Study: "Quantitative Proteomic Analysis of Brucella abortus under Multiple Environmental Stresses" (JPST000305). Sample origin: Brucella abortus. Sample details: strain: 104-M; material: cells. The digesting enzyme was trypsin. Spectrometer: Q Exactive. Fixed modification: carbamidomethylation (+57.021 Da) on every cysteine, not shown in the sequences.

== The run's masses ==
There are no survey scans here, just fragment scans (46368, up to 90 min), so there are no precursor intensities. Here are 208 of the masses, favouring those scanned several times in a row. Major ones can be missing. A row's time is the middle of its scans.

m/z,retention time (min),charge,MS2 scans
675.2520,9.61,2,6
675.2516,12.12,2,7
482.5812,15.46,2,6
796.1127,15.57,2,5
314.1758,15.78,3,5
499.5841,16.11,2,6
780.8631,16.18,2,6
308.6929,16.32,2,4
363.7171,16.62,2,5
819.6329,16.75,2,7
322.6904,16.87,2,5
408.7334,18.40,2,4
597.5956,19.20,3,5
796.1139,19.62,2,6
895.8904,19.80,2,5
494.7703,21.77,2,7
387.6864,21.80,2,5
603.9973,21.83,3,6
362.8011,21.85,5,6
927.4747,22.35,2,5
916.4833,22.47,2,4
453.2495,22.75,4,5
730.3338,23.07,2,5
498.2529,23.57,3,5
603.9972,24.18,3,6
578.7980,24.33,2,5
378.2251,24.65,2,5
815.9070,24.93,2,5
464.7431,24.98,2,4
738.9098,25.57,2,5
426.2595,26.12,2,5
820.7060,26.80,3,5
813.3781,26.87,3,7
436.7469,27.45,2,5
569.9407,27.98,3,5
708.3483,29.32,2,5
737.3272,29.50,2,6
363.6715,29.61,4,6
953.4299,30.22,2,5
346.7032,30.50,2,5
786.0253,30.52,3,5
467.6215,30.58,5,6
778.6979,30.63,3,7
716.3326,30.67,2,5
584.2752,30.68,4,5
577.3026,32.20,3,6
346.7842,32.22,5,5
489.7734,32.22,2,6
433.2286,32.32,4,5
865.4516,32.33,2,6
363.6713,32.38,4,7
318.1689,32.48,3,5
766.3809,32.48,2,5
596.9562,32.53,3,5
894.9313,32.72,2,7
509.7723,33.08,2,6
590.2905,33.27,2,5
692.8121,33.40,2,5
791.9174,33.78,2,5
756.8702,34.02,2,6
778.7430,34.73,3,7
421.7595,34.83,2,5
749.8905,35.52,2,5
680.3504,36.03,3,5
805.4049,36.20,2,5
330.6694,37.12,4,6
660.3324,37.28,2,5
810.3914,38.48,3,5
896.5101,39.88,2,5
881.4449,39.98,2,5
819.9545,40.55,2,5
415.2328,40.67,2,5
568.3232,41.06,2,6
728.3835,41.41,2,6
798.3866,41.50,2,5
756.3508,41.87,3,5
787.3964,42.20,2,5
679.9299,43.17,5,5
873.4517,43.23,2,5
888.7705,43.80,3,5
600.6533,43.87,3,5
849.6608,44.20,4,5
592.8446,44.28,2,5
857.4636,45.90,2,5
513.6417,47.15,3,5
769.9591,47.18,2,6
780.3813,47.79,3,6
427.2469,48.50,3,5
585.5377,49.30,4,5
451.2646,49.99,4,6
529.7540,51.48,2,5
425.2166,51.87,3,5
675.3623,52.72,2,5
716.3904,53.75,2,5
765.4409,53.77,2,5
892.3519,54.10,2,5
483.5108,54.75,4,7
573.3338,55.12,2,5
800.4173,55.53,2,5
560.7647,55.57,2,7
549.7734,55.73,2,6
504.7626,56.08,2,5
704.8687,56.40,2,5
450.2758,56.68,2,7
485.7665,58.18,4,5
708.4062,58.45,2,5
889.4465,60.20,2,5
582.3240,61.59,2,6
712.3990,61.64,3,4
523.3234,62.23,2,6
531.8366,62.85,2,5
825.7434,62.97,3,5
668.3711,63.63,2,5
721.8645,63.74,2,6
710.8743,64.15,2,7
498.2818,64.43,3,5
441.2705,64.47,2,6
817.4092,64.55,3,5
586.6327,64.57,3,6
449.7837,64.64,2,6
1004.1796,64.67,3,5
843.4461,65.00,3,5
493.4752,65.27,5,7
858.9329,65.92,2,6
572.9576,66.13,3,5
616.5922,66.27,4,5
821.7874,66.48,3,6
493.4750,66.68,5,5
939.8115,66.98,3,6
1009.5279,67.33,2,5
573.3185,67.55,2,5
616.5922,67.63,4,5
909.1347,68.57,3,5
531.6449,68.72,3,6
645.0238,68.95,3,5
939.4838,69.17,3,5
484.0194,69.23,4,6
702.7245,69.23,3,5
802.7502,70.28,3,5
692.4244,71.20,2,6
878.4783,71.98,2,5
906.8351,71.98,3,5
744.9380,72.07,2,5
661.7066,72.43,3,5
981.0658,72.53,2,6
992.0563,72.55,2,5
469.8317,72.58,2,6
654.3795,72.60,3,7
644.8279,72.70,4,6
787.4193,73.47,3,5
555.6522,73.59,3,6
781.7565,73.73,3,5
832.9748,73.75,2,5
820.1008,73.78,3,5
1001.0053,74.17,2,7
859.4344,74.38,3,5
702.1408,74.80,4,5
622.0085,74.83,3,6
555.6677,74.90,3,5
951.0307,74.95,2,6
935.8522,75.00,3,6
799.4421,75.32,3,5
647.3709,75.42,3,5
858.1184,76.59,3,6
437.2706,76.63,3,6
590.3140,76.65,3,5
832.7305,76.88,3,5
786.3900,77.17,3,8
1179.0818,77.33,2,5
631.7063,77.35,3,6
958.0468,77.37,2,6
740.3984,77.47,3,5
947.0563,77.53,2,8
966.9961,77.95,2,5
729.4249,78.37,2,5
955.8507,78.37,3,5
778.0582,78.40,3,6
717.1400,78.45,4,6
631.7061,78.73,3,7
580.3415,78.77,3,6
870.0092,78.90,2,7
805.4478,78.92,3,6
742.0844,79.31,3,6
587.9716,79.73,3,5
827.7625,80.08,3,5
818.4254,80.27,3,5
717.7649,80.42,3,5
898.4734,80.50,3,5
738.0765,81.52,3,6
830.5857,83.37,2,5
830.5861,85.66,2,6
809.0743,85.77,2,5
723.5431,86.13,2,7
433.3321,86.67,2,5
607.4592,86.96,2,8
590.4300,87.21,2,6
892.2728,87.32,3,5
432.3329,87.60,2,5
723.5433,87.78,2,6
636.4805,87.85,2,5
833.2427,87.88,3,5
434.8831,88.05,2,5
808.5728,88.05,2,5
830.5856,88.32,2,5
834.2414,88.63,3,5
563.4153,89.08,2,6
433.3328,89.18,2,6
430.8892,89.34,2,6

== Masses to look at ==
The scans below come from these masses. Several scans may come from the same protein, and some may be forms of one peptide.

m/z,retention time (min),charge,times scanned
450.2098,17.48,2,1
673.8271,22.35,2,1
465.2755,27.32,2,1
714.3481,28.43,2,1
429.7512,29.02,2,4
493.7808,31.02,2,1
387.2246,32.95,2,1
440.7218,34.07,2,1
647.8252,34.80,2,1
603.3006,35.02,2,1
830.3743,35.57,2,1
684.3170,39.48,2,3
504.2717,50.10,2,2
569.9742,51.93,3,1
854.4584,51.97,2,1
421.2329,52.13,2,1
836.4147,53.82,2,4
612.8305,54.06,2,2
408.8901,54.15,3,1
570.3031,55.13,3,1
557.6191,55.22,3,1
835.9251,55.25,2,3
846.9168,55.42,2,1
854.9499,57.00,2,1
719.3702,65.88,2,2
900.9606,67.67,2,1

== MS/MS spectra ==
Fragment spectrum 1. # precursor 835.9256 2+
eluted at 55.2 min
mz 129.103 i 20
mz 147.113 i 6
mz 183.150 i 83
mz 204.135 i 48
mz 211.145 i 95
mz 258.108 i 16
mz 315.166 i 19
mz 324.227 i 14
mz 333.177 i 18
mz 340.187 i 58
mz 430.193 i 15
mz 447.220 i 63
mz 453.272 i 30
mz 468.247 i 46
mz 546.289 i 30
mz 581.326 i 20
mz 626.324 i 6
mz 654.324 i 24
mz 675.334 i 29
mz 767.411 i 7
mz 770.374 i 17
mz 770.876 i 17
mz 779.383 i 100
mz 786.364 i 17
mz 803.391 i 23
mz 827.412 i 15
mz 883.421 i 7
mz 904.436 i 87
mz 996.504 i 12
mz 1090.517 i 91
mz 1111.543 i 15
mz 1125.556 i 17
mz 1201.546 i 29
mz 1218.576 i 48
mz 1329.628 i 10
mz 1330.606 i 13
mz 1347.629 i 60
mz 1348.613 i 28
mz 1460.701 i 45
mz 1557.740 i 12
Best hit: IPLEQWTQEVNEGK
Estimated probability: 99%
Protein: Acyl carrier protein AcpXL (BruAb1_0867, Q57DQ1)
Assigned peaks: 129.10 is y1-H2O | 147.11 is y1 | 183.15 is a2 | 204.14 is y2 | 211.15 is b2 | 258.11 is EQ internal | 315.17 is y3-H2O | 324.23 is b3 | 333.18 is y3 | 340.19 is PLE internal | 430.19 is y4-NH3 | 447.22 is y4 | 453.27 is b4 | 468.25 is PLEQ internal | 546.29 is y5 | 581.33 is b5 | 654.32 is PLEQW internal | 675.33 is y6 | 767.41 is b6 | 770.37 is y13-H2O++ | 770.88 is y13-NH3++ | 779.38 is y13++ | 786.36 is y7-NH3 | 803.39 is y7 | 827.41 is prec-NH3++ | 904.44 is y8 | 996.50 is b8 | 1090.52 is y9 | 1125.56 is b9 | 1201.55 is y10-NH3 | 1218.58 is y10 | 1330.61 is y11-NH3 | 1347.63 is y11 | 1460.70 is y12 | 1557.74 is y13

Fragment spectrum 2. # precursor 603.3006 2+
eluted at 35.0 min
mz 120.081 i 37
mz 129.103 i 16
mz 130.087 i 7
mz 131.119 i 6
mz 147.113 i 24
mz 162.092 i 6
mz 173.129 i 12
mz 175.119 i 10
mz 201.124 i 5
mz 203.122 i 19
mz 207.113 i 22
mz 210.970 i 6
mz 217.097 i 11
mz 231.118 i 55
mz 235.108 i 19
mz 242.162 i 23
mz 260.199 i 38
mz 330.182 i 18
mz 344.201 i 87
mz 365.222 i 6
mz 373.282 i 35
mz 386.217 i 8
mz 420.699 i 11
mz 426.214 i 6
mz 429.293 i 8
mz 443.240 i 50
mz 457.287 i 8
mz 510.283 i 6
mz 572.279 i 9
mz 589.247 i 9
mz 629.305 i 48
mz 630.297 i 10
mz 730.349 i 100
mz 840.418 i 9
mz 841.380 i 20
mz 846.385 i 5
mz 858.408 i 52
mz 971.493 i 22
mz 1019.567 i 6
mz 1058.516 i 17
Best hit: FSLQTGEGPNR
Estimated probability: 99%
Protein: Neutral zinc metallopeptidase (BruAb2_0348, Q579A5)
Assigned peaks: 120.08 is immonium F | 173.13 is SL-CO internal | 175.12 is y1 | 201.12 is SL internal | 207.11 is a2 | 217.10 is b2-H2O | 235.11 is b2 | 330.18 is b3-H2O | 386.22 is y3 | 420.70 is y8-H2O++ | 426.21 is y4-NH3 | 443.24 is y4 | 572.28 is y5 | 629.31 is y6 | 730.35 is y7 | 841.38 is y8-NH3 | 858.41 is y8 | 971.49 is y9 | 1058.52 is y10

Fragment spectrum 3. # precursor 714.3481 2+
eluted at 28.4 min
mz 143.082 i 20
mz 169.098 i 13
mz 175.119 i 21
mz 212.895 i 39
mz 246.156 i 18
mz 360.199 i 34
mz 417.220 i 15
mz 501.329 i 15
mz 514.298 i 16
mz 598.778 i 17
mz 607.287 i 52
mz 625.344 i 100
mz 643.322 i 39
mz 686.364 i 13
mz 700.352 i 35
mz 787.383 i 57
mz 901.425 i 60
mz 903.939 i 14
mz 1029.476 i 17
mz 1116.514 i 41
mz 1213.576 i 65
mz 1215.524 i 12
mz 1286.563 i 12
Best hit: AAAPSQNSGPWGQR isolated at M+1
Estimated probability: 99%
Protein: Protease HtpX homolog (htpX, Q57B74)
Assigned peaks: 143.08 is b2 | 169.10 is AP internal | 175.12 is y1 | 360.20 is y3 | 598.78 is y11-NH3++ | 607.29 is y11++ | 643.32 is y5 | 700.35 is y6 | 787.38 is y7 | 901.43 is y8 | 1029.48 is y9 | 1116.51 is y10 | 1213.58 is y11

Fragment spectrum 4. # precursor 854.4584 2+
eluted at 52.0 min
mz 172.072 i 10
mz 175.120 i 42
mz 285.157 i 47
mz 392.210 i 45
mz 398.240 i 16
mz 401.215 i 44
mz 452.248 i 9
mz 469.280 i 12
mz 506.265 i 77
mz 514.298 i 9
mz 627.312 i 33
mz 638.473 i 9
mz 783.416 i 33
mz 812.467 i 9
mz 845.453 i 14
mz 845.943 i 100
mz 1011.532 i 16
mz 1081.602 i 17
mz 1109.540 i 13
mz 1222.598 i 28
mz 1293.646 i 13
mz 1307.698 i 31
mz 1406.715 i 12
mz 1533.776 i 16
Best hit: NGLLAIDLDRPEPER
Estimated probability: 99%
Protein: Heat shock protein, Hsp20 family (BruAb1_0159, Q57FL3)
Assigned peaks: 172.07 is b2 | 175.12 is y1 | 285.16 is b3 | 398.24 is b4 | 401.22 is y3 | 452.25 is b5-NH3 | 469.28 is b5 | 506.27 is y8++ | 627.31 is y5 | 783.42 is y6 | 845.45 is prec-H2O++ | 845.94 is prec-NH3++ | 1011.53 is y8 | 1081.60 is b10 | 1222.60 is y10-NH3 | 1293.65 is y11-NH3 | 1307.70 is b12

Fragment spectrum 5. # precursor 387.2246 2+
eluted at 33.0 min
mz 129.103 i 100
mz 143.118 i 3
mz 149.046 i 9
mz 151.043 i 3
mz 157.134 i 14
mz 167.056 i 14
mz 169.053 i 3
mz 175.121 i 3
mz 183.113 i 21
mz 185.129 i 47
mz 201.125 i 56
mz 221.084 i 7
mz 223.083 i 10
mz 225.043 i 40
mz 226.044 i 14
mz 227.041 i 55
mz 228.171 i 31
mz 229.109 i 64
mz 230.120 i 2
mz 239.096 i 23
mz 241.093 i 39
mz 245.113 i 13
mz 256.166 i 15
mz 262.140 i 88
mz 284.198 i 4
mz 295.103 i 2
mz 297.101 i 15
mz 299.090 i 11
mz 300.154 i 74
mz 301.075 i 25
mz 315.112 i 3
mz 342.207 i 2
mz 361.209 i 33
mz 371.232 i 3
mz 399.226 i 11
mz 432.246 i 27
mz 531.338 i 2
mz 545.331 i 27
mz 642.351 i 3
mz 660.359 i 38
Best hit: IDIAVKD
Estimated probability: 99%
Protein: Heat shock protein, Hsp20 family (BruAb1_0159, Q57FL3)
Assigned peaks: 201.13 is a2 | 245.11 is y2-NH3 | 262.14 is y2 | 284.20 is IAV internal | 300.15 is DIA internal | 342.21 is b3 | 361.21 is y3 | 399.23 is DIAV internal | 432.25 is y4 | 545.33 is y5 | 642.35 is y6-H2O | 660.36 is y6

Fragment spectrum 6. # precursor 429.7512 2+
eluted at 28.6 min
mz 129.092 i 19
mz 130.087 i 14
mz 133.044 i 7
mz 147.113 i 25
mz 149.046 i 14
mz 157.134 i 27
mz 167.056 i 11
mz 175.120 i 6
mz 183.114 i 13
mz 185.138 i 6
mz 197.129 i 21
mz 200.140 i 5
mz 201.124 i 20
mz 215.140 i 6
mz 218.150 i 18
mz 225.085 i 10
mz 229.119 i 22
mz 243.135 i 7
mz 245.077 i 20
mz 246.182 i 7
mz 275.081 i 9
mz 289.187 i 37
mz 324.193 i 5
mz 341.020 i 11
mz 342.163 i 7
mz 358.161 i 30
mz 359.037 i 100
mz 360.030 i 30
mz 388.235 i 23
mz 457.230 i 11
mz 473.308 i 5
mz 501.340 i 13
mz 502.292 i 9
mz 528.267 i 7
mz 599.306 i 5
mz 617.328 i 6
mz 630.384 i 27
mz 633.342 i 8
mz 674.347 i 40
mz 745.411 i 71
Best hit: IDELVAAK
Estimated probability: 99%
Protein: Acyl carrier protein AcpXL (BruAb1_0867, Q57DQ1)
Assigned peaks: 130.09 is y1-NH3 | 147.11 is y1 | 200.14 is y2-H2O | 201.12 is a2 | 218.15 is y2 | 229.12 is b2 | 289.19 is y3 | 358.16 is b3 | 457.23 is DELV internal | 501.34 is y5 | 630.38 is y6 | 745.41 is y7

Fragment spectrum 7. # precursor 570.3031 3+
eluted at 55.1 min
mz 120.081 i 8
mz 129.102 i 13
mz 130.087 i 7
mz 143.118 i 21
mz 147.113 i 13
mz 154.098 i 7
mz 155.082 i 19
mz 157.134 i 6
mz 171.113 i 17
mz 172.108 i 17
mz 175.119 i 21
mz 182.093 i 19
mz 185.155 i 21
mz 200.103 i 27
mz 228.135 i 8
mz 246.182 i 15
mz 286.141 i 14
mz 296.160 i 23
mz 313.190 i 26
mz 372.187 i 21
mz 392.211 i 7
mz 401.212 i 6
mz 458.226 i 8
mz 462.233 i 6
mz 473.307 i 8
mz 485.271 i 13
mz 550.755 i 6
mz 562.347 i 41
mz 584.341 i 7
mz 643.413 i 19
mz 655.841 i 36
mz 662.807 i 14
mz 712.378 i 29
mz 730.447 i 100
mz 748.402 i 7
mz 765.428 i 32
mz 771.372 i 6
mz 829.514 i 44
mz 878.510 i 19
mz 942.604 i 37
Relative to scan 4, the neutral mass is about 0.99 Da heavier. Shared peaks include scan 4's y1 and y3. Moved by the same mass: scan 4's b3 to 286.14.
Best hit: N[Deamidated]GLLAIDLDRPEPER
Estimated probability: 65%
Protein: Heat shock protein, Hsp20 family (BruAb1_0159, Q57FL3), if the peptide is right
Assigned peaks: 175.12 is y1 | 286.14 is b3 | 392.21 is y6++ | 401.21 is y3 | 655.84 is y11++ | 712.38 is y12++

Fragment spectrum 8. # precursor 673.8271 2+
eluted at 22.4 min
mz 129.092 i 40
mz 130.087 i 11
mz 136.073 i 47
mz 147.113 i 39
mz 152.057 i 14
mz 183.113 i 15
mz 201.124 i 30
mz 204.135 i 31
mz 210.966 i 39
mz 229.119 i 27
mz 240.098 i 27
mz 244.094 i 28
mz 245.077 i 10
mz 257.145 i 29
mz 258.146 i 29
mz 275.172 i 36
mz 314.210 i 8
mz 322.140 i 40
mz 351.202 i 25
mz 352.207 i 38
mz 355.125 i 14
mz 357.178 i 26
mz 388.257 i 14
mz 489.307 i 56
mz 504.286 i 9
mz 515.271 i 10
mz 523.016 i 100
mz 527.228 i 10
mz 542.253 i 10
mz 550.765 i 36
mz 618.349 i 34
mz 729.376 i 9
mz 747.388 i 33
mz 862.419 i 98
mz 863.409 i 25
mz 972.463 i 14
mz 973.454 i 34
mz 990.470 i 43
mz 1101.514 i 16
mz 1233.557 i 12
Best hit: LDQQDEETLQK
Estimated probability: 99%
Protein: Transcriptional regulator, AsnC family (BruAb2_0459, Q578Q2)
Assigned peaks: 130.09 is y1-NH3 | 147.11 is y1 | 201.12 is a2 | 229.12 is b2 | 244.09 is DQ internal | 245.08 is DE internal | 258.15 is y2-NH3 | 275.17 is y2 | 357.18 is b3 | 388.26 is y3 | 489.31 is y4 | 550.77 is y9-H2O++ | 618.35 is y5 | 729.38 is y6-H2O | 747.39 is y6 | 862.42 is y7 | 972.46 is y8-H2O | 973.45 is y8-NH3 | 990.47 is y8 | 1101.51 is y9-NH3 | 1233.56 is y10

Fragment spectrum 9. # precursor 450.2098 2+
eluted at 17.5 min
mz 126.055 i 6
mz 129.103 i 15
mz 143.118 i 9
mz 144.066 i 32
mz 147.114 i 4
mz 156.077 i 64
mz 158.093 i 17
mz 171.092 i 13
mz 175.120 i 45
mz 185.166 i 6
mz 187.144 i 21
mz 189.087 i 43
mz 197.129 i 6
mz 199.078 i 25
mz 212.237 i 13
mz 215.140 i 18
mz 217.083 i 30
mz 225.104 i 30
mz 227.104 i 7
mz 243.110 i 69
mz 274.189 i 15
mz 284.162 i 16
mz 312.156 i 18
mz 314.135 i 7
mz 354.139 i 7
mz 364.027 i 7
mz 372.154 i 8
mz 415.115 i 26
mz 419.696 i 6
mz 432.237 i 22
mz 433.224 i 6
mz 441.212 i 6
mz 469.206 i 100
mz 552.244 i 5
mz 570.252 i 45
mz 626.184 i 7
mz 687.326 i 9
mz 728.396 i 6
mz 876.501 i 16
Best hit: DTITPESH
Estimated probability: 99%
Protein: Acyl carrier protein AcpXL (BruAb1_0867, Q57DQ1)
Assigned peaks: 156.08 is y1 | 187.14 is TI-CO internal | 189.09 is a2 | 197.13 is TI-H2O internal | 215.14 is TI internal | 217.08 is b2 | 227.10 is PE internal | 243.11 is y2 | 312.16 is b3-H2O | 314.14 is PES internal | 354.14 is y3-H2O | 372.15 is y3 | 469.21 is y4 | 552.24 is y5-H2O | 570.25 is y5

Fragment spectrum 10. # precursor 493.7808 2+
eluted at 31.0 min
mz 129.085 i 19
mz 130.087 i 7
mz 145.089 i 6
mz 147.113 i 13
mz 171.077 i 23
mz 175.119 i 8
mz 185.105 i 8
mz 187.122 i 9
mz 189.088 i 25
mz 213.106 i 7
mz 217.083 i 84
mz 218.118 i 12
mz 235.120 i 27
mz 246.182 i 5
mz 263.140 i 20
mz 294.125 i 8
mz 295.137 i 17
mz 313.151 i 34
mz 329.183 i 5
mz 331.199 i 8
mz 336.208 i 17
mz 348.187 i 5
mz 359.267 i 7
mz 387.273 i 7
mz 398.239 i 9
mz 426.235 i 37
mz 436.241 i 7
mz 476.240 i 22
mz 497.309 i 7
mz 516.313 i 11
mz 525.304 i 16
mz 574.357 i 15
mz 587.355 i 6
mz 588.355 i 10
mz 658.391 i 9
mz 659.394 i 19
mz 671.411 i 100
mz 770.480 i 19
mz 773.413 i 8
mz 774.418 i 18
Best hit: TDVPSQIVK
Estimated probability: 99%
Protein: Transcriptional regulator, AsnC family (BruAb2_0459, Q578Q2)
Assigned peaks: 130.09 is y1-NH3 | 147.11 is y1 | 189.09 is a2 | 217.08 is b2 | 246.18 is y2 | 313.15 is PSQ internal | 329.18 is SQI internal | 336.21 is y6++ | 359.27 is y3 | 426.24 is PSQI internal | 525.30 is PSQIV internal | 574.36 is y5 | 671.41 is y6 | 770.48 is y7
Another precursor seems to contribute: NPDAAELVR/2 at m/z 492.76, with 175.12 is y1 | 387.27 is y3 | 516.31 is y4 | 587.36 is y5 | 658.39 is y6 | 773.41 is y7

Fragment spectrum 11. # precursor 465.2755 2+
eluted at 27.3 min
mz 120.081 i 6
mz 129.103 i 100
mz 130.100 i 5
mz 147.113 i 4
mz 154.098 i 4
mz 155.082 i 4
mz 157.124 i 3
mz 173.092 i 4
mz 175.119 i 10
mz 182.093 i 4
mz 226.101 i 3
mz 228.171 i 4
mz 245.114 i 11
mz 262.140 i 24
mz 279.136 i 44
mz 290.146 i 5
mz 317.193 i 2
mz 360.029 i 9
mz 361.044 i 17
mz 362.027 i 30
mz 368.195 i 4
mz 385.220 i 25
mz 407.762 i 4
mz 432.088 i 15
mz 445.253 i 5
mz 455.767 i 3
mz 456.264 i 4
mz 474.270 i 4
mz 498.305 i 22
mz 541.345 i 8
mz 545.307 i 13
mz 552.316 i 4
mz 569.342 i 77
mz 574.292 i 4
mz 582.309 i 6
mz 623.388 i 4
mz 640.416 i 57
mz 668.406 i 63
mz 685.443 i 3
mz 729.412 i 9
Best hit: RIDIAVKD
Estimated probability: 95%
Protein: Heat shock protein, Hsp20 family (BruAb1_0159, Q57FL3)
Assigned peaks: 245.11 is y2-NH3 | 262.14 is y2 | 368.20 is b3-NH3 | 385.22 is b3 | 498.31 is b4 | 541.35 is a5 | 552.32 is b5-NH3 | 569.34 is b5 | 640.42 is a6 | 668.41 is b6

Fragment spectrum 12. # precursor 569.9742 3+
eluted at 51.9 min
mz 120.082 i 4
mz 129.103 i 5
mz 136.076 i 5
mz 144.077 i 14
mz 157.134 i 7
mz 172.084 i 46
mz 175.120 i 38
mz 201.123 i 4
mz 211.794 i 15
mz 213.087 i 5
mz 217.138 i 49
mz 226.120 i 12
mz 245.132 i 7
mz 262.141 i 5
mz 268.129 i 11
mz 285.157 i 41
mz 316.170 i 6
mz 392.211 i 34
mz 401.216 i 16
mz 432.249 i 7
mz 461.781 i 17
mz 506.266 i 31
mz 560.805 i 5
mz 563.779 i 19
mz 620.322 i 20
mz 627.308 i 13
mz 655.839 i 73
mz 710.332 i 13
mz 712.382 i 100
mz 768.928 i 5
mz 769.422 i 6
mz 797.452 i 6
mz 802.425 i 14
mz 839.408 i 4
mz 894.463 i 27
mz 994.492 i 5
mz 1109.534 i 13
The same neutral mass as scan 4, at another charge and at about the same time. The peaks in common include that scan's b3, y1, y3, y5 and y8++.
Best hit: NGLLAIDLDRPEPER
Estimated probability: 99%
Protein: Heat shock protein, Hsp20 family (BruAb1_0159, Q57FL3)
Assigned peaks: 144.08 is a2 | 175.12 is y1 | 268.13 is b3-NH3 | 285.16 is b3 | 392.21 is y6++ | 401.22 is y3 | 506.27 is y8++ | 563.78 is y9++ | 620.32 is y10++ | 627.31 is y5 | 655.84 is y11++ | 712.38 is y12++ | 768.93 is y13++ | 994.49 is y8-NH3 | 1109.53 is y9-NH3

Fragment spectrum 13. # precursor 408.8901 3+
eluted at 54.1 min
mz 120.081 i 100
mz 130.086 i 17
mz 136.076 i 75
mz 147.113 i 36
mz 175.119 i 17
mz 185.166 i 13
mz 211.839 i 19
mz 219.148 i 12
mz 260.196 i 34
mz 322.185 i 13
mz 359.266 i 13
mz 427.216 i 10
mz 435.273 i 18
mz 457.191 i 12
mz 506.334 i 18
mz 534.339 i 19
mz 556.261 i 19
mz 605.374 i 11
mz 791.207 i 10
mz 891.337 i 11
Best hit: VPTEEYFVLK
Estimated probability: 99%
Protein: Acyl carrier protein AcpXL (BruAb1_0867, Q57DQ1)
Assigned peaks: 120.08 is immonium F | 130.09 is y1-NH3 | 136.08 is immonium Y | 147.11 is y1 | 260.20 is y2 | 359.27 is y3 | 427.22 is b4 | 457.19 is PTEE internal | 506.33 is y4 | 556.26 is b5

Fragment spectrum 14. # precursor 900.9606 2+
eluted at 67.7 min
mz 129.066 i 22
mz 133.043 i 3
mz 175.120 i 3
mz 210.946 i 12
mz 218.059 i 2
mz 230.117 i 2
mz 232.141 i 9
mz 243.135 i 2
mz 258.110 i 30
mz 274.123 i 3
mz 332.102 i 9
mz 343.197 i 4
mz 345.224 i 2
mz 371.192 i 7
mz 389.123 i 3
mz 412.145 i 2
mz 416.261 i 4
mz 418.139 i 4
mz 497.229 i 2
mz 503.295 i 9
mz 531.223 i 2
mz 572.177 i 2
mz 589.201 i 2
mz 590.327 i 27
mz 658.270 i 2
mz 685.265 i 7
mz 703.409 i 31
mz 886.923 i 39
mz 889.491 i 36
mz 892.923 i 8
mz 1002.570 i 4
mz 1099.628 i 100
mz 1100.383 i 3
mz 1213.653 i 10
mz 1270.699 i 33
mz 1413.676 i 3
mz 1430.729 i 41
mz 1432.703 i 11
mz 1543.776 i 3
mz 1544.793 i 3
Best hit: GAEICGNPLWLSSALGR
Estimated probability: 99%
Protein: Protease HtpX homolog (htpX, Q57B74)
Assigned peaks: 129.07 is b2 | 133.04 is immonium C(cam) | 175.12 is y1 | 218.06 is CG internal | 230.12 is a3 | 232.14 is y2 | 243.14 is EI internal | 258.11 is b3 | 274.12 is IC internal | 332.10 is CGN internal | 343.20 is a4 | 345.22 is y3 | 371.19 is b4 | 416.26 is y4 | 503.30 is y5 | 531.22 is b5 | 590.33 is y6 | 685.27 is b7-NH3 | 703.41 is y7 | 889.49 is y8 | 1002.57 is y9 | 1099.63 is y10 | 1213.65 is y11 | 1270.70 is y12 | 1413.68 is y13-NH3 | 1430.73 is y13

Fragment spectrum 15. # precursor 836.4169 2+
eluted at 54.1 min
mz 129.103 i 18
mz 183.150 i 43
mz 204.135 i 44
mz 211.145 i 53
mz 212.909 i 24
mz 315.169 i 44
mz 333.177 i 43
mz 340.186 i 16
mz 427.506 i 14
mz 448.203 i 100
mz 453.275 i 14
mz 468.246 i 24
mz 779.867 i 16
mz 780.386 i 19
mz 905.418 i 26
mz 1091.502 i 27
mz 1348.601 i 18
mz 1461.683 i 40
Against scan 1, the neutral mass is about 0.98 Da heavier. Recurring here: scan 1's b2, b4, y2 and y3. Moved by the same mass: that scan's y4 to 448.20, y8 to 905.42, y9 to 1091.50, y11 to 1348.60, y12 to 1461.68.
Best hit: IPLEQWTQEVN[Deamidated]EGK
Estimated probability: 99%
Protein: Acyl carrier protein AcpXL (BruAb1_0867, Q57DQ1)
Assigned peaks: 129.10 is y1-H2O | 183.15 is a2 | 204.14 is y2 | 211.15 is b2 | 315.17 is y3-H2O | 333.18 is y3 | 340.19 is PLE internal | 448.20 is y4 | 453.28 is b4 | 468.25 is PLEQ internal | 779.87 is y13++ | 905.42 is y8 | 1091.50 is y9 | 1348.60 is y11 | 1461.68 is y12

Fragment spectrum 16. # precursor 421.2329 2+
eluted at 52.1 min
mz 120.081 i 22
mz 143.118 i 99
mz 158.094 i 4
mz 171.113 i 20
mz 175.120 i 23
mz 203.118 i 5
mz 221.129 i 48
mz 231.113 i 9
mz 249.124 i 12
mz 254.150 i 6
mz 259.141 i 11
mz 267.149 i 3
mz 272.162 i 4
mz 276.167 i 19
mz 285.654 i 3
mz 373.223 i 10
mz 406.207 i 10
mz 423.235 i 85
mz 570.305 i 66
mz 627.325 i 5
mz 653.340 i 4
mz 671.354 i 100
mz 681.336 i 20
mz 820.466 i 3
Best hit: GLTFFTR
Estimated probability: 99%
Protein: Transcriptional regulator, AsnC family (BruAb2_0459, Q578Q2)
Assigned peaks: 120.08 is immonium F | 143.12 is a2 | 158.09 is y1-NH3 | 171.11 is b2 | 175.12 is y1 | 221.13 is TF-CO internal | 231.11 is TF-H2O internal | 249.12 is TF internal | 254.15 is b3-H2O | 259.14 is y2-NH3 | 272.16 is b3 | 276.17 is y2 | 285.65 is y4++ | 406.21 is y3-NH3 | 423.24 is y3 | 570.31 is y4 | 653.34 is y5-H2O | 671.35 is y5

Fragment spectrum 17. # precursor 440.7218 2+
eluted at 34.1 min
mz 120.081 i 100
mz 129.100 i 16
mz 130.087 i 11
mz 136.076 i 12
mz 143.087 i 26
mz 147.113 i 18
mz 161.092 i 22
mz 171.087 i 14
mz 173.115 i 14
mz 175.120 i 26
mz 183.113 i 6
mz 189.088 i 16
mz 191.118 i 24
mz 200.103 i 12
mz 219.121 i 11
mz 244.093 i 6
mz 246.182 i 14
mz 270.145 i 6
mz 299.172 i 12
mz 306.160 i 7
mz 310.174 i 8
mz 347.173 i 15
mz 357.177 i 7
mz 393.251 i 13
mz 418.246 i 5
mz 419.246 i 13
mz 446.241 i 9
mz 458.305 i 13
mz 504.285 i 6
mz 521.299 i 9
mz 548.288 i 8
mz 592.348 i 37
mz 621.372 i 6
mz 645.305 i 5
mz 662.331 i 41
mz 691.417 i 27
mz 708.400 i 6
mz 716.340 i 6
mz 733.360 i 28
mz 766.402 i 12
Best hit: FANEIMR
Estimated probability: 99%
Protein: Transcriptional regulator, AsnC family (BruAb2_0459, Q578Q2)
Assigned peaks: 120.08 is immonium F | 175.12 is y1 | 191.12 is a2 | 244.09 is NE internal | 306.16 is y2 | 357.18 is NEI internal | 419.25 is y3 | 548.29 is y4 | 645.31 is y5-NH3 | 662.33 is y5 | 716.34 is y6-NH3

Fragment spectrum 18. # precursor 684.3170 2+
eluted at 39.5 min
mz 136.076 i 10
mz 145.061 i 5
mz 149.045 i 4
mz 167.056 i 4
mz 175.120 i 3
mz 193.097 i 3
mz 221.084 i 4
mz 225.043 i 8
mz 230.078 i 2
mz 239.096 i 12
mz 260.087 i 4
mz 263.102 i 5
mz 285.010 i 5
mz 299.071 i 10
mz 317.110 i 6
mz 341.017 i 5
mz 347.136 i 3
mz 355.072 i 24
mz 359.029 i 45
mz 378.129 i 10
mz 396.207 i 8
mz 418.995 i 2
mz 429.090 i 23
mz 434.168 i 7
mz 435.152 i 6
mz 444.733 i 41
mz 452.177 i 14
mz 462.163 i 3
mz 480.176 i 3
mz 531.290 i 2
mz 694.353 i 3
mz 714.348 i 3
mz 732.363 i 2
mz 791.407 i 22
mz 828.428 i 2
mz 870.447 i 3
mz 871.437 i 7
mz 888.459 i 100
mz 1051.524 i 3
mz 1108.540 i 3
Best hit: SGDGYPPYNIER
Estimated probability: 99%
Protein: Heat shock protein, Hsp20 family (BruAb1_0159, Q57FL3)
Assigned peaks: 136.08 is immonium Y | 145.06 is b2 | 175.12 is y1 | 230.08 is GDG internal | 260.09 is b3 | 317.11 is b4 | 396.21 is y6++ | 444.73 is y7++ | 452.18 is a5 | 462.16 is b5-H2O | 480.18 is b5 | 531.29 is y4 | 694.35 is y5 | 714.35 is PPYNIE internal | 791.41 is y6 | 870.45 is y7-H2O | 871.44 is y7-NH3 | 888.46 is y7 | 1051.52 is y8 | 1108.54 is y9

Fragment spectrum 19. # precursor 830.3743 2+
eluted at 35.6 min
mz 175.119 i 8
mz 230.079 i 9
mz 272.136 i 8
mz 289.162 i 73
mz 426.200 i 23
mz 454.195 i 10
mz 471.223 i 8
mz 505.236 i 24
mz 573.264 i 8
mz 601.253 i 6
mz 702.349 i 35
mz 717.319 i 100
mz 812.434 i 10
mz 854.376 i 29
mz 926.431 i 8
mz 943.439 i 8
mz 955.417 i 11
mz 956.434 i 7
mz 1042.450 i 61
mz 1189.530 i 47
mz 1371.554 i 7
Best hit: GADNLFSTHPDTDNR
Estimated probability: 99%
Protein: Protease HtpX homolog (htpX, Q57B74)
Assigned peaks: 175.12 is y1 | 230.08 is DN internal | 272.14 is y2-NH3 | 289.16 is y2 | 454.20 is b5-NH3 | 471.22 is b5 | 505.24 is y4 | 601.25 is b6-NH3 | 717.32 is y6 | 854.38 is y7 | 943.44 is b9 | 955.42 is y8 | 1042.45 is y9 | 1189.53 is y10 | 1371.55 is b13

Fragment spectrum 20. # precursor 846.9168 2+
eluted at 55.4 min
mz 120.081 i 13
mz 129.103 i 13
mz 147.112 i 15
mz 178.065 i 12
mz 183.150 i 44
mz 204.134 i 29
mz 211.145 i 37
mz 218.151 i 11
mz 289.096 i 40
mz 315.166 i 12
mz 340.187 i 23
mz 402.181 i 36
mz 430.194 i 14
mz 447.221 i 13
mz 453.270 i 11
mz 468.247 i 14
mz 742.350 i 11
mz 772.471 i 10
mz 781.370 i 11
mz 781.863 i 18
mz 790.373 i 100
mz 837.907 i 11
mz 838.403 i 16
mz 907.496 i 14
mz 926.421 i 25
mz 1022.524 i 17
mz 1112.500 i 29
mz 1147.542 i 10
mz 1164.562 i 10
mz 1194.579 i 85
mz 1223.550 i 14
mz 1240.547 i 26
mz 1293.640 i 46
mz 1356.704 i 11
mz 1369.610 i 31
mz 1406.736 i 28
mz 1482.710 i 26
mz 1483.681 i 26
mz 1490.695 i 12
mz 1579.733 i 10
Against scan 1, the neutral mass is about 21.98 Da heavier. Recurring here: scan 1's b2, b4, y1, y2 and y4. Shifted by that mass: scan 1's b9 to 1147.54, y8 to 926.42, y9 to 1112.50, y10 to 1240.55, y11 to 1369.61.
Best hit: IPLEQWTQEVNEGK, carrying a sodium ion in place of a proton (+21.982 Da) at an undetermined site
Estimated probability: 90%
Protein: Acyl carrier protein AcpXL (BruAb1_0867, Q57DQ1)
Assigned peaks: 129.10 is y1-H2O | 147.11 is y1 | 183.15 is a2 | 204.13 is y2 | 211.15 is b2 | 315.17 is y3-H2O | 340.19 is PLE internal | 430.19 is y4-NH3 | 447.22 is y4 | 453.27 is b4 | 468.25 is PLEQ internal | 781.37 is y13-H2O++ | 781.86 is y13-NH3++ | 790.37 is y13++ | 837.91 is prec-H2O++ | 838.40 is prec-NH3++ | 926.42 is y8 | 1112.50 is y9 | 1147.54 is b9 | 1223.55 is y10-NH3 | 1240.55 is y10 | 1369.61 is y11 | 1579.73 is y13

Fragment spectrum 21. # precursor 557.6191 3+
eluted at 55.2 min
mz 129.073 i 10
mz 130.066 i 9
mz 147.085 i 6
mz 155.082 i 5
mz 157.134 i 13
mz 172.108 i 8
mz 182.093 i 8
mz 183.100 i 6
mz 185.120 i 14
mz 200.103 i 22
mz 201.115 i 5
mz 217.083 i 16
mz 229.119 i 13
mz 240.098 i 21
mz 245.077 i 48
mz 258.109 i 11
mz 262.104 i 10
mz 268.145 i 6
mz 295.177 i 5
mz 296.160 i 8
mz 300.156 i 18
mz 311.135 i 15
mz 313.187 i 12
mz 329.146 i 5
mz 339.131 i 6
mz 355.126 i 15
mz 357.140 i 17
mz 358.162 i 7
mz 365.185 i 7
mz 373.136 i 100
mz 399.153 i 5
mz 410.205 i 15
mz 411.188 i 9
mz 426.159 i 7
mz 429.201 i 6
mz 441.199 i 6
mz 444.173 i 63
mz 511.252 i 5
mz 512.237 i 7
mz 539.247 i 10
Best hit: IPLEQWTQEVNEGK
Estimated probability: 60%
Protein: Acyl carrier protein AcpXL (BruAb1_0867, Q57DQ1), if the peptide is right
Assigned peaks: none made

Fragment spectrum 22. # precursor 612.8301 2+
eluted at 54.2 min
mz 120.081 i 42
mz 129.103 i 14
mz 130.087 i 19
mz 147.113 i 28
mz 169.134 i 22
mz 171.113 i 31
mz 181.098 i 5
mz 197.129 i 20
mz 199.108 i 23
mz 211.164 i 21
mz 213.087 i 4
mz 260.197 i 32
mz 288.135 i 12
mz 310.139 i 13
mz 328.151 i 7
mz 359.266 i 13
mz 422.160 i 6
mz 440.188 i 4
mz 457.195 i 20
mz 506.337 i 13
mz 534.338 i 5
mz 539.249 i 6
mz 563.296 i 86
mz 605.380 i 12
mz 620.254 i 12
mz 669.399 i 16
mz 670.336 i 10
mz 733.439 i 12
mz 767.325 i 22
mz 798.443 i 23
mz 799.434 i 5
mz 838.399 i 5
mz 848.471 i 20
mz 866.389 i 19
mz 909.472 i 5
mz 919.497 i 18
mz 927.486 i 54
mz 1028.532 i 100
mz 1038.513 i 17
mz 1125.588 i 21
Same neutral mass as scan 13, at another charge and at about the same time. Recurring here: scan 13's y1, y2, y3 and y4.
Best hit: VPTEEYFVLK
Estimated probability: 99%
Protein: Acyl carrier protein AcpXL (BruAb1_0867, Q57DQ1)
Assigned peaks: 120.08 is immonium F | 129.10 is y1-H2O | 130.09 is y1-NH3 | 147.11 is y1 | 169.13 is a2 | 171.11 is PT-CO internal | 181.10 is PT-H2O internal | 197.13 is b2 | 199.11 is PT internal | 260.20 is y2 | 310.14 is PTE-H2O internal | 328.15 is PTE internal | 359.27 is y3 | 422.16 is EEY internal | 457.20 is PTEE internal | 506.34 is y4 | 539.25 is EYFV internal | 563.30 is y9++ | 620.25 is PTEEY internal | 669.40 is y5 | 767.33 is PTEEYF internal | 798.44 is y6 | 838.40 is a7 | 866.39 is b7 | 909.47 is y7-H2O | 927.49 is y7 | 1028.53 is y8 | 1125.59 is y9

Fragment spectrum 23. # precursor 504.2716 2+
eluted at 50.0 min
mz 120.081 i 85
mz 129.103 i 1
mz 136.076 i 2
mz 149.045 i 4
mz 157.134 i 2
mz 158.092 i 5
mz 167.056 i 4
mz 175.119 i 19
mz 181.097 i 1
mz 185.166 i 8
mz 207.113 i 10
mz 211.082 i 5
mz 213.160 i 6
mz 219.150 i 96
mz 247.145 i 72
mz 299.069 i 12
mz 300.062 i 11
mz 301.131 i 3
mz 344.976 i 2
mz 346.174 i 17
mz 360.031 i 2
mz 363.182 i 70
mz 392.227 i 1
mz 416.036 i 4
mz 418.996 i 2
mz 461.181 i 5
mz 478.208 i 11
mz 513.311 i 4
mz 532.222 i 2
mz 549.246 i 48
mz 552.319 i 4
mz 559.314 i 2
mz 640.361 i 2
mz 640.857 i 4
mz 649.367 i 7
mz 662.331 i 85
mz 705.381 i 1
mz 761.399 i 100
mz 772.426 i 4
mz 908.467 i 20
Best hit: VFVLADGMR
Estimated probability: 99%
Protein: Heat shock protein, Hsp20 family (BruAb1_0159, Q57FL3)
Assigned peaks: 120.08 is immonium F | 158.09 is y1-NH3 | 175.12 is y1 | 185.17 is VL-CO internal | 213.16 is VL internal | 219.15 is a2 | 247.15 is b2 | 363.18 is y3 | 461.18 is y4-NH3 | 478.21 is y4 | 532.22 is y5-NH3 | 549.25 is y5 | 662.33 is y6 | 761.40 is y7 | 908.47 is y8

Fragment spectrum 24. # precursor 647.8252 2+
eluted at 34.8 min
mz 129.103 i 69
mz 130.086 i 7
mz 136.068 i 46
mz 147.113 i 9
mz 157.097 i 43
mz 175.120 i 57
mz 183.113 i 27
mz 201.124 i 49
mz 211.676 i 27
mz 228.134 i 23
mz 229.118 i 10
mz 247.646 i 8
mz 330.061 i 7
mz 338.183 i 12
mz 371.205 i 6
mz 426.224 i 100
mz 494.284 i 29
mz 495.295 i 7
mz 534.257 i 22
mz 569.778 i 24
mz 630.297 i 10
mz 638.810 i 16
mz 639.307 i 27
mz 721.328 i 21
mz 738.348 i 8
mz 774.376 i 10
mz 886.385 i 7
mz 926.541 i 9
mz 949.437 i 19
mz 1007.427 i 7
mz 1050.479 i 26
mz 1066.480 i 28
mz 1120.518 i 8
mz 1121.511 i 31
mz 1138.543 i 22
Best hit: GVATDIEDYRR
Estimated probability: 98%
Protein: Transcriptional regulator, AsnC family (BruAb2_0459, Q578Q2)
Assigned peaks: 129.10 is a2 | 157.10 is b2 | 175.12 is y1 | 201.12 is DI-CO internal | 228.13 is b3 | 229.12 is DI internal | 426.22 is y6++ | 494.28 is y3 | 534.26 is y8++ | 569.78 is y9++ | 638.81 is prec-H2O++ | 639.31 is prec-NH3++ | 721.33 is y5-NH3 | 738.35 is y5 | 949.44 is y7-NH3 | 1050.48 is y8-NH3 | 1120.52 is b10 | 1121.51 is y9-NH3 | 1138.54 is y9

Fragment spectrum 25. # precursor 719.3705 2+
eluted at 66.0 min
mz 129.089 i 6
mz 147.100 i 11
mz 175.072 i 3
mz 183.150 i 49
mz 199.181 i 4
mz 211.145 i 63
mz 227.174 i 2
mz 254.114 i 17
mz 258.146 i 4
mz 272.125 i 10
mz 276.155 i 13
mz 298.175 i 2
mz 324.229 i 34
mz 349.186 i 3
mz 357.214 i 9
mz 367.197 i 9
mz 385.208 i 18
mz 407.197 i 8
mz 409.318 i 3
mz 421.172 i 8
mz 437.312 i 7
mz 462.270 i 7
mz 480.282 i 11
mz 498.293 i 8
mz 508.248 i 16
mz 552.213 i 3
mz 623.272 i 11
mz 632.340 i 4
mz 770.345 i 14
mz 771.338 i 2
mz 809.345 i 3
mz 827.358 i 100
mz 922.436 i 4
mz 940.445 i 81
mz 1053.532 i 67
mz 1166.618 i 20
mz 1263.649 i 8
Best hit: SSPLLLGFDTMEK
Estimated probability: 99%
Protein: Heat shock protein, Hsp20 family (BruAb1_0159, Q57FL3)
Assigned peaks: 175.07 is b2 | 183.15 is PL-CO internal | 199.18 is LL-CO internal | 211.15 is PL internal | 227.17 is LL internal | 254.11 is b3-H2O | 258.15 is y2-H2O | 272.13 is b3 | 276.16 is y2 | 298.18 is SPL internal | 324.23 is PLL internal | 357.21 is a4 | 367.20 is b4-H2O | 385.21 is b4 | 407.20 is y3 | 421.17 is GFDT internal | 437.31 is PLLL internal | 480.28 is b5-H2O | 498.29 is b5 | 508.25 is y4 | 623.27 is y5 | 632.34 is y11++ | 770.35 is y6 | 809.35 is y7-H2O | 827.36 is y7 | 922.44 is y8-H2O | 940.45 is y8 | 1053.53 is y9 | 1166.62 is y10 | 1263.65 is y11

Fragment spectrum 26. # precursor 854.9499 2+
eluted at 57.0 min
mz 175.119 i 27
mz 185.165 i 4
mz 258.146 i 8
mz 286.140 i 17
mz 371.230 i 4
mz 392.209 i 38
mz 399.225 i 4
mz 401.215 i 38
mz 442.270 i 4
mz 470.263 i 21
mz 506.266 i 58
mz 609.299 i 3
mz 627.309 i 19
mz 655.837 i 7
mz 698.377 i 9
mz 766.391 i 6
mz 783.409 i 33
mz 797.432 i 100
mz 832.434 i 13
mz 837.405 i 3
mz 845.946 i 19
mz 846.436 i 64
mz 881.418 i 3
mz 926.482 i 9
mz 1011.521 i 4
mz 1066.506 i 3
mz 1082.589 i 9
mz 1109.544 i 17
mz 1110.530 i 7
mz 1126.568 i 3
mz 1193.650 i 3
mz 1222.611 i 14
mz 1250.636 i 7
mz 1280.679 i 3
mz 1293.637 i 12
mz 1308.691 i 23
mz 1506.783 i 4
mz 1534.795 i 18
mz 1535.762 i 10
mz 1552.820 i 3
Against scan 4, the neutral mass is about 0.98 Da heavier. Shared peaks include that scan's y1, y3, y5, y6, y8 and y8++. Moved by the same mass: scan 4's b3 to 286.14, b4 to 399.23, b5 to 470.26, b10 to 1082.59, b12 to 1308.69.
Best hit: N[Deamidated]GLLAIDLDRPEPER
Estimated probability: 99%
Protein: Heat shock protein, Hsp20 family (BruAb1_0159, Q57FL3)
Assigned peaks: 175.12 is y1 | 258.15 is a3 | 286.14 is b3 | 371.23 is a4 | 399.23 is b4 | 401.22 is y3 | 442.27 is a5 | 470.26 is b5 | 506.27 is y8++ | 609.30 is y5-H2O | 627.31 is y5 | 655.84 is y11++ | 698.38 is b7 | 766.39 is y6-NH3 | 783.41 is y6 | 797.43 is y14++ | 845.95 is prec-H2O++ | 846.44 is prec-NH3++ | 881.42 is y7-NH3 | 926.48 is b9 | 1011.52 is y8 | 1082.59 is b10 | 1109.54 is y9-NH3 | 1126.57 is y9 | 1222.61 is y10-NH3 | 1280.68 is a12 | 1293.64 is y11-NH3 | 1308.69 is b12 | 1506.78 is a14 | 1534.80 is b14

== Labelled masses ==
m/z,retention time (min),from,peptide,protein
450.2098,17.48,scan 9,DTITPESH,Acyl carrier protein AcpXL (Q57DQ1)
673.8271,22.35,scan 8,LDQQDEETLQK,"Transcriptional regulator, AsnC family (Q578Q2)"
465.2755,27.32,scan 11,RIDIAVKD,"Heat shock protein, Hsp20 family (Q57FL3)"
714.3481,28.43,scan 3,AAAPSQNSGPWGQR isolated at M+1,htpX
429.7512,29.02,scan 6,IDELVAAK,Acyl carrier protein AcpXL (Q57DQ1)
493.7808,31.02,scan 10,TDVPSQIVK,"Transcriptional regulator, AsnC family (Q578Q2)"
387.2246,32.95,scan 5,IDIAVKD,"Heat shock protein, Hsp20 family (Q57FL3)"
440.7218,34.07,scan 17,FANEIMR,"Transcriptional regulator, AsnC family (Q578Q2)"
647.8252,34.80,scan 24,GVATDIEDYRR,"Transcriptional regulator, AsnC family (Q578Q2)"
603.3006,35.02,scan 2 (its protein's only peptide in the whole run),FSLQTGEGPNR,Neutral zinc metallopeptidase (Q579A5) (rests on one peptide)
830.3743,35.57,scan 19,GADNLFSTHPDTDNR,htpX
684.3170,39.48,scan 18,SGDGYPPYNIER,"Heat shock protein, Hsp20 family (Q57FL3)"
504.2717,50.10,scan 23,VFVLADGMR,"Heat shock protein, Hsp20 family (Q57FL3)"
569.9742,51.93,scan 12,NGLLAIDLDRPEPER,"Heat shock protein, Hsp20 family (Q57FL3)"
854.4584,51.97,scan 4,NGLLAIDLDRPEPER,"Heat shock protein, Hsp20 family (Q57FL3)"
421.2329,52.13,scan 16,GLTFFTR,"Transcriptional regulator, AsnC family (Q578Q2)"
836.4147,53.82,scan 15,IPLEQWTQEVN[Deamidated]EGK,Acyl carrier protein AcpXL (Q57DQ1)
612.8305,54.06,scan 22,VPTEEYFVLK,Acyl carrier protein AcpXL (Q57DQ1)
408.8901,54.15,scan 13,VPTEEYFVLK,Acyl carrier protein AcpXL (Q57DQ1)
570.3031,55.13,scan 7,N[Deamidated]GLLAIDLDRPEPER (uncertain),"Heat shock protein, Hsp20 family (Q57FL3), if the peptide is right"
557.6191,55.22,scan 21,IPLEQWTQEVNEGK (uncertain),"Acyl carrier protein AcpXL (Q57DQ1), if the peptide is right"
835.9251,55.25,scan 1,IPLEQWTQEVNEGK,Acyl carrier protein AcpXL (Q57DQ1)
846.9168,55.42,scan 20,IPLEQWTQEVNEGK with a sodium ion in place of a proton (+21.982 Da); the site is not settled,Acyl carrier protein AcpXL (Q57DQ1)
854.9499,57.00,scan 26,N[Deamidated]GLLAIDLDRPEPER,"Heat shock protein, Hsp20 family (Q57FL3)"
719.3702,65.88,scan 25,SSPLLLGFDTMEK,"Heat shock protein, Hsp20 family (Q57FL3)"
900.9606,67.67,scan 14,GAEICGNPLWLSSALGR,htpX

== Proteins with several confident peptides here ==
- Scans 1, 6, 9, 13, 15, 20 and 22: 4 peptides of Acyl carrier protein AcpXL (BruAb1_0867, Q57DQ1). These scans cover residues 21-28, 55-78 and 84-91 of its 93 residues. Scan 21 may belong here too.
- Scans 3, 14 and 19: 3 peptides of Protease HtpX homolog (htpX, Q57B74). These scans cover residues 209-225, 257-271 and 293-306 of its 325 residues.
- Scans 4, 5, 11, 12, 18, 23, 25 and 26: 6 peptides of Heat shock protein, Hsp20 family (BruAb1_0159, Q57FL3). These scans cover residues 8-20, 28-39, 99-107, 115-129 and 133-140 of its 140 residues. Scan 7 may belong here too.
- Scans 8, 10, 16, 17 and 24: 5 peptides of Transcriptional regulator, AsnC family (BruAb2_0459, Q578Q2). These scans cover residues 66-72, 75-92, 112-122 and 139-147 of its 154 residues.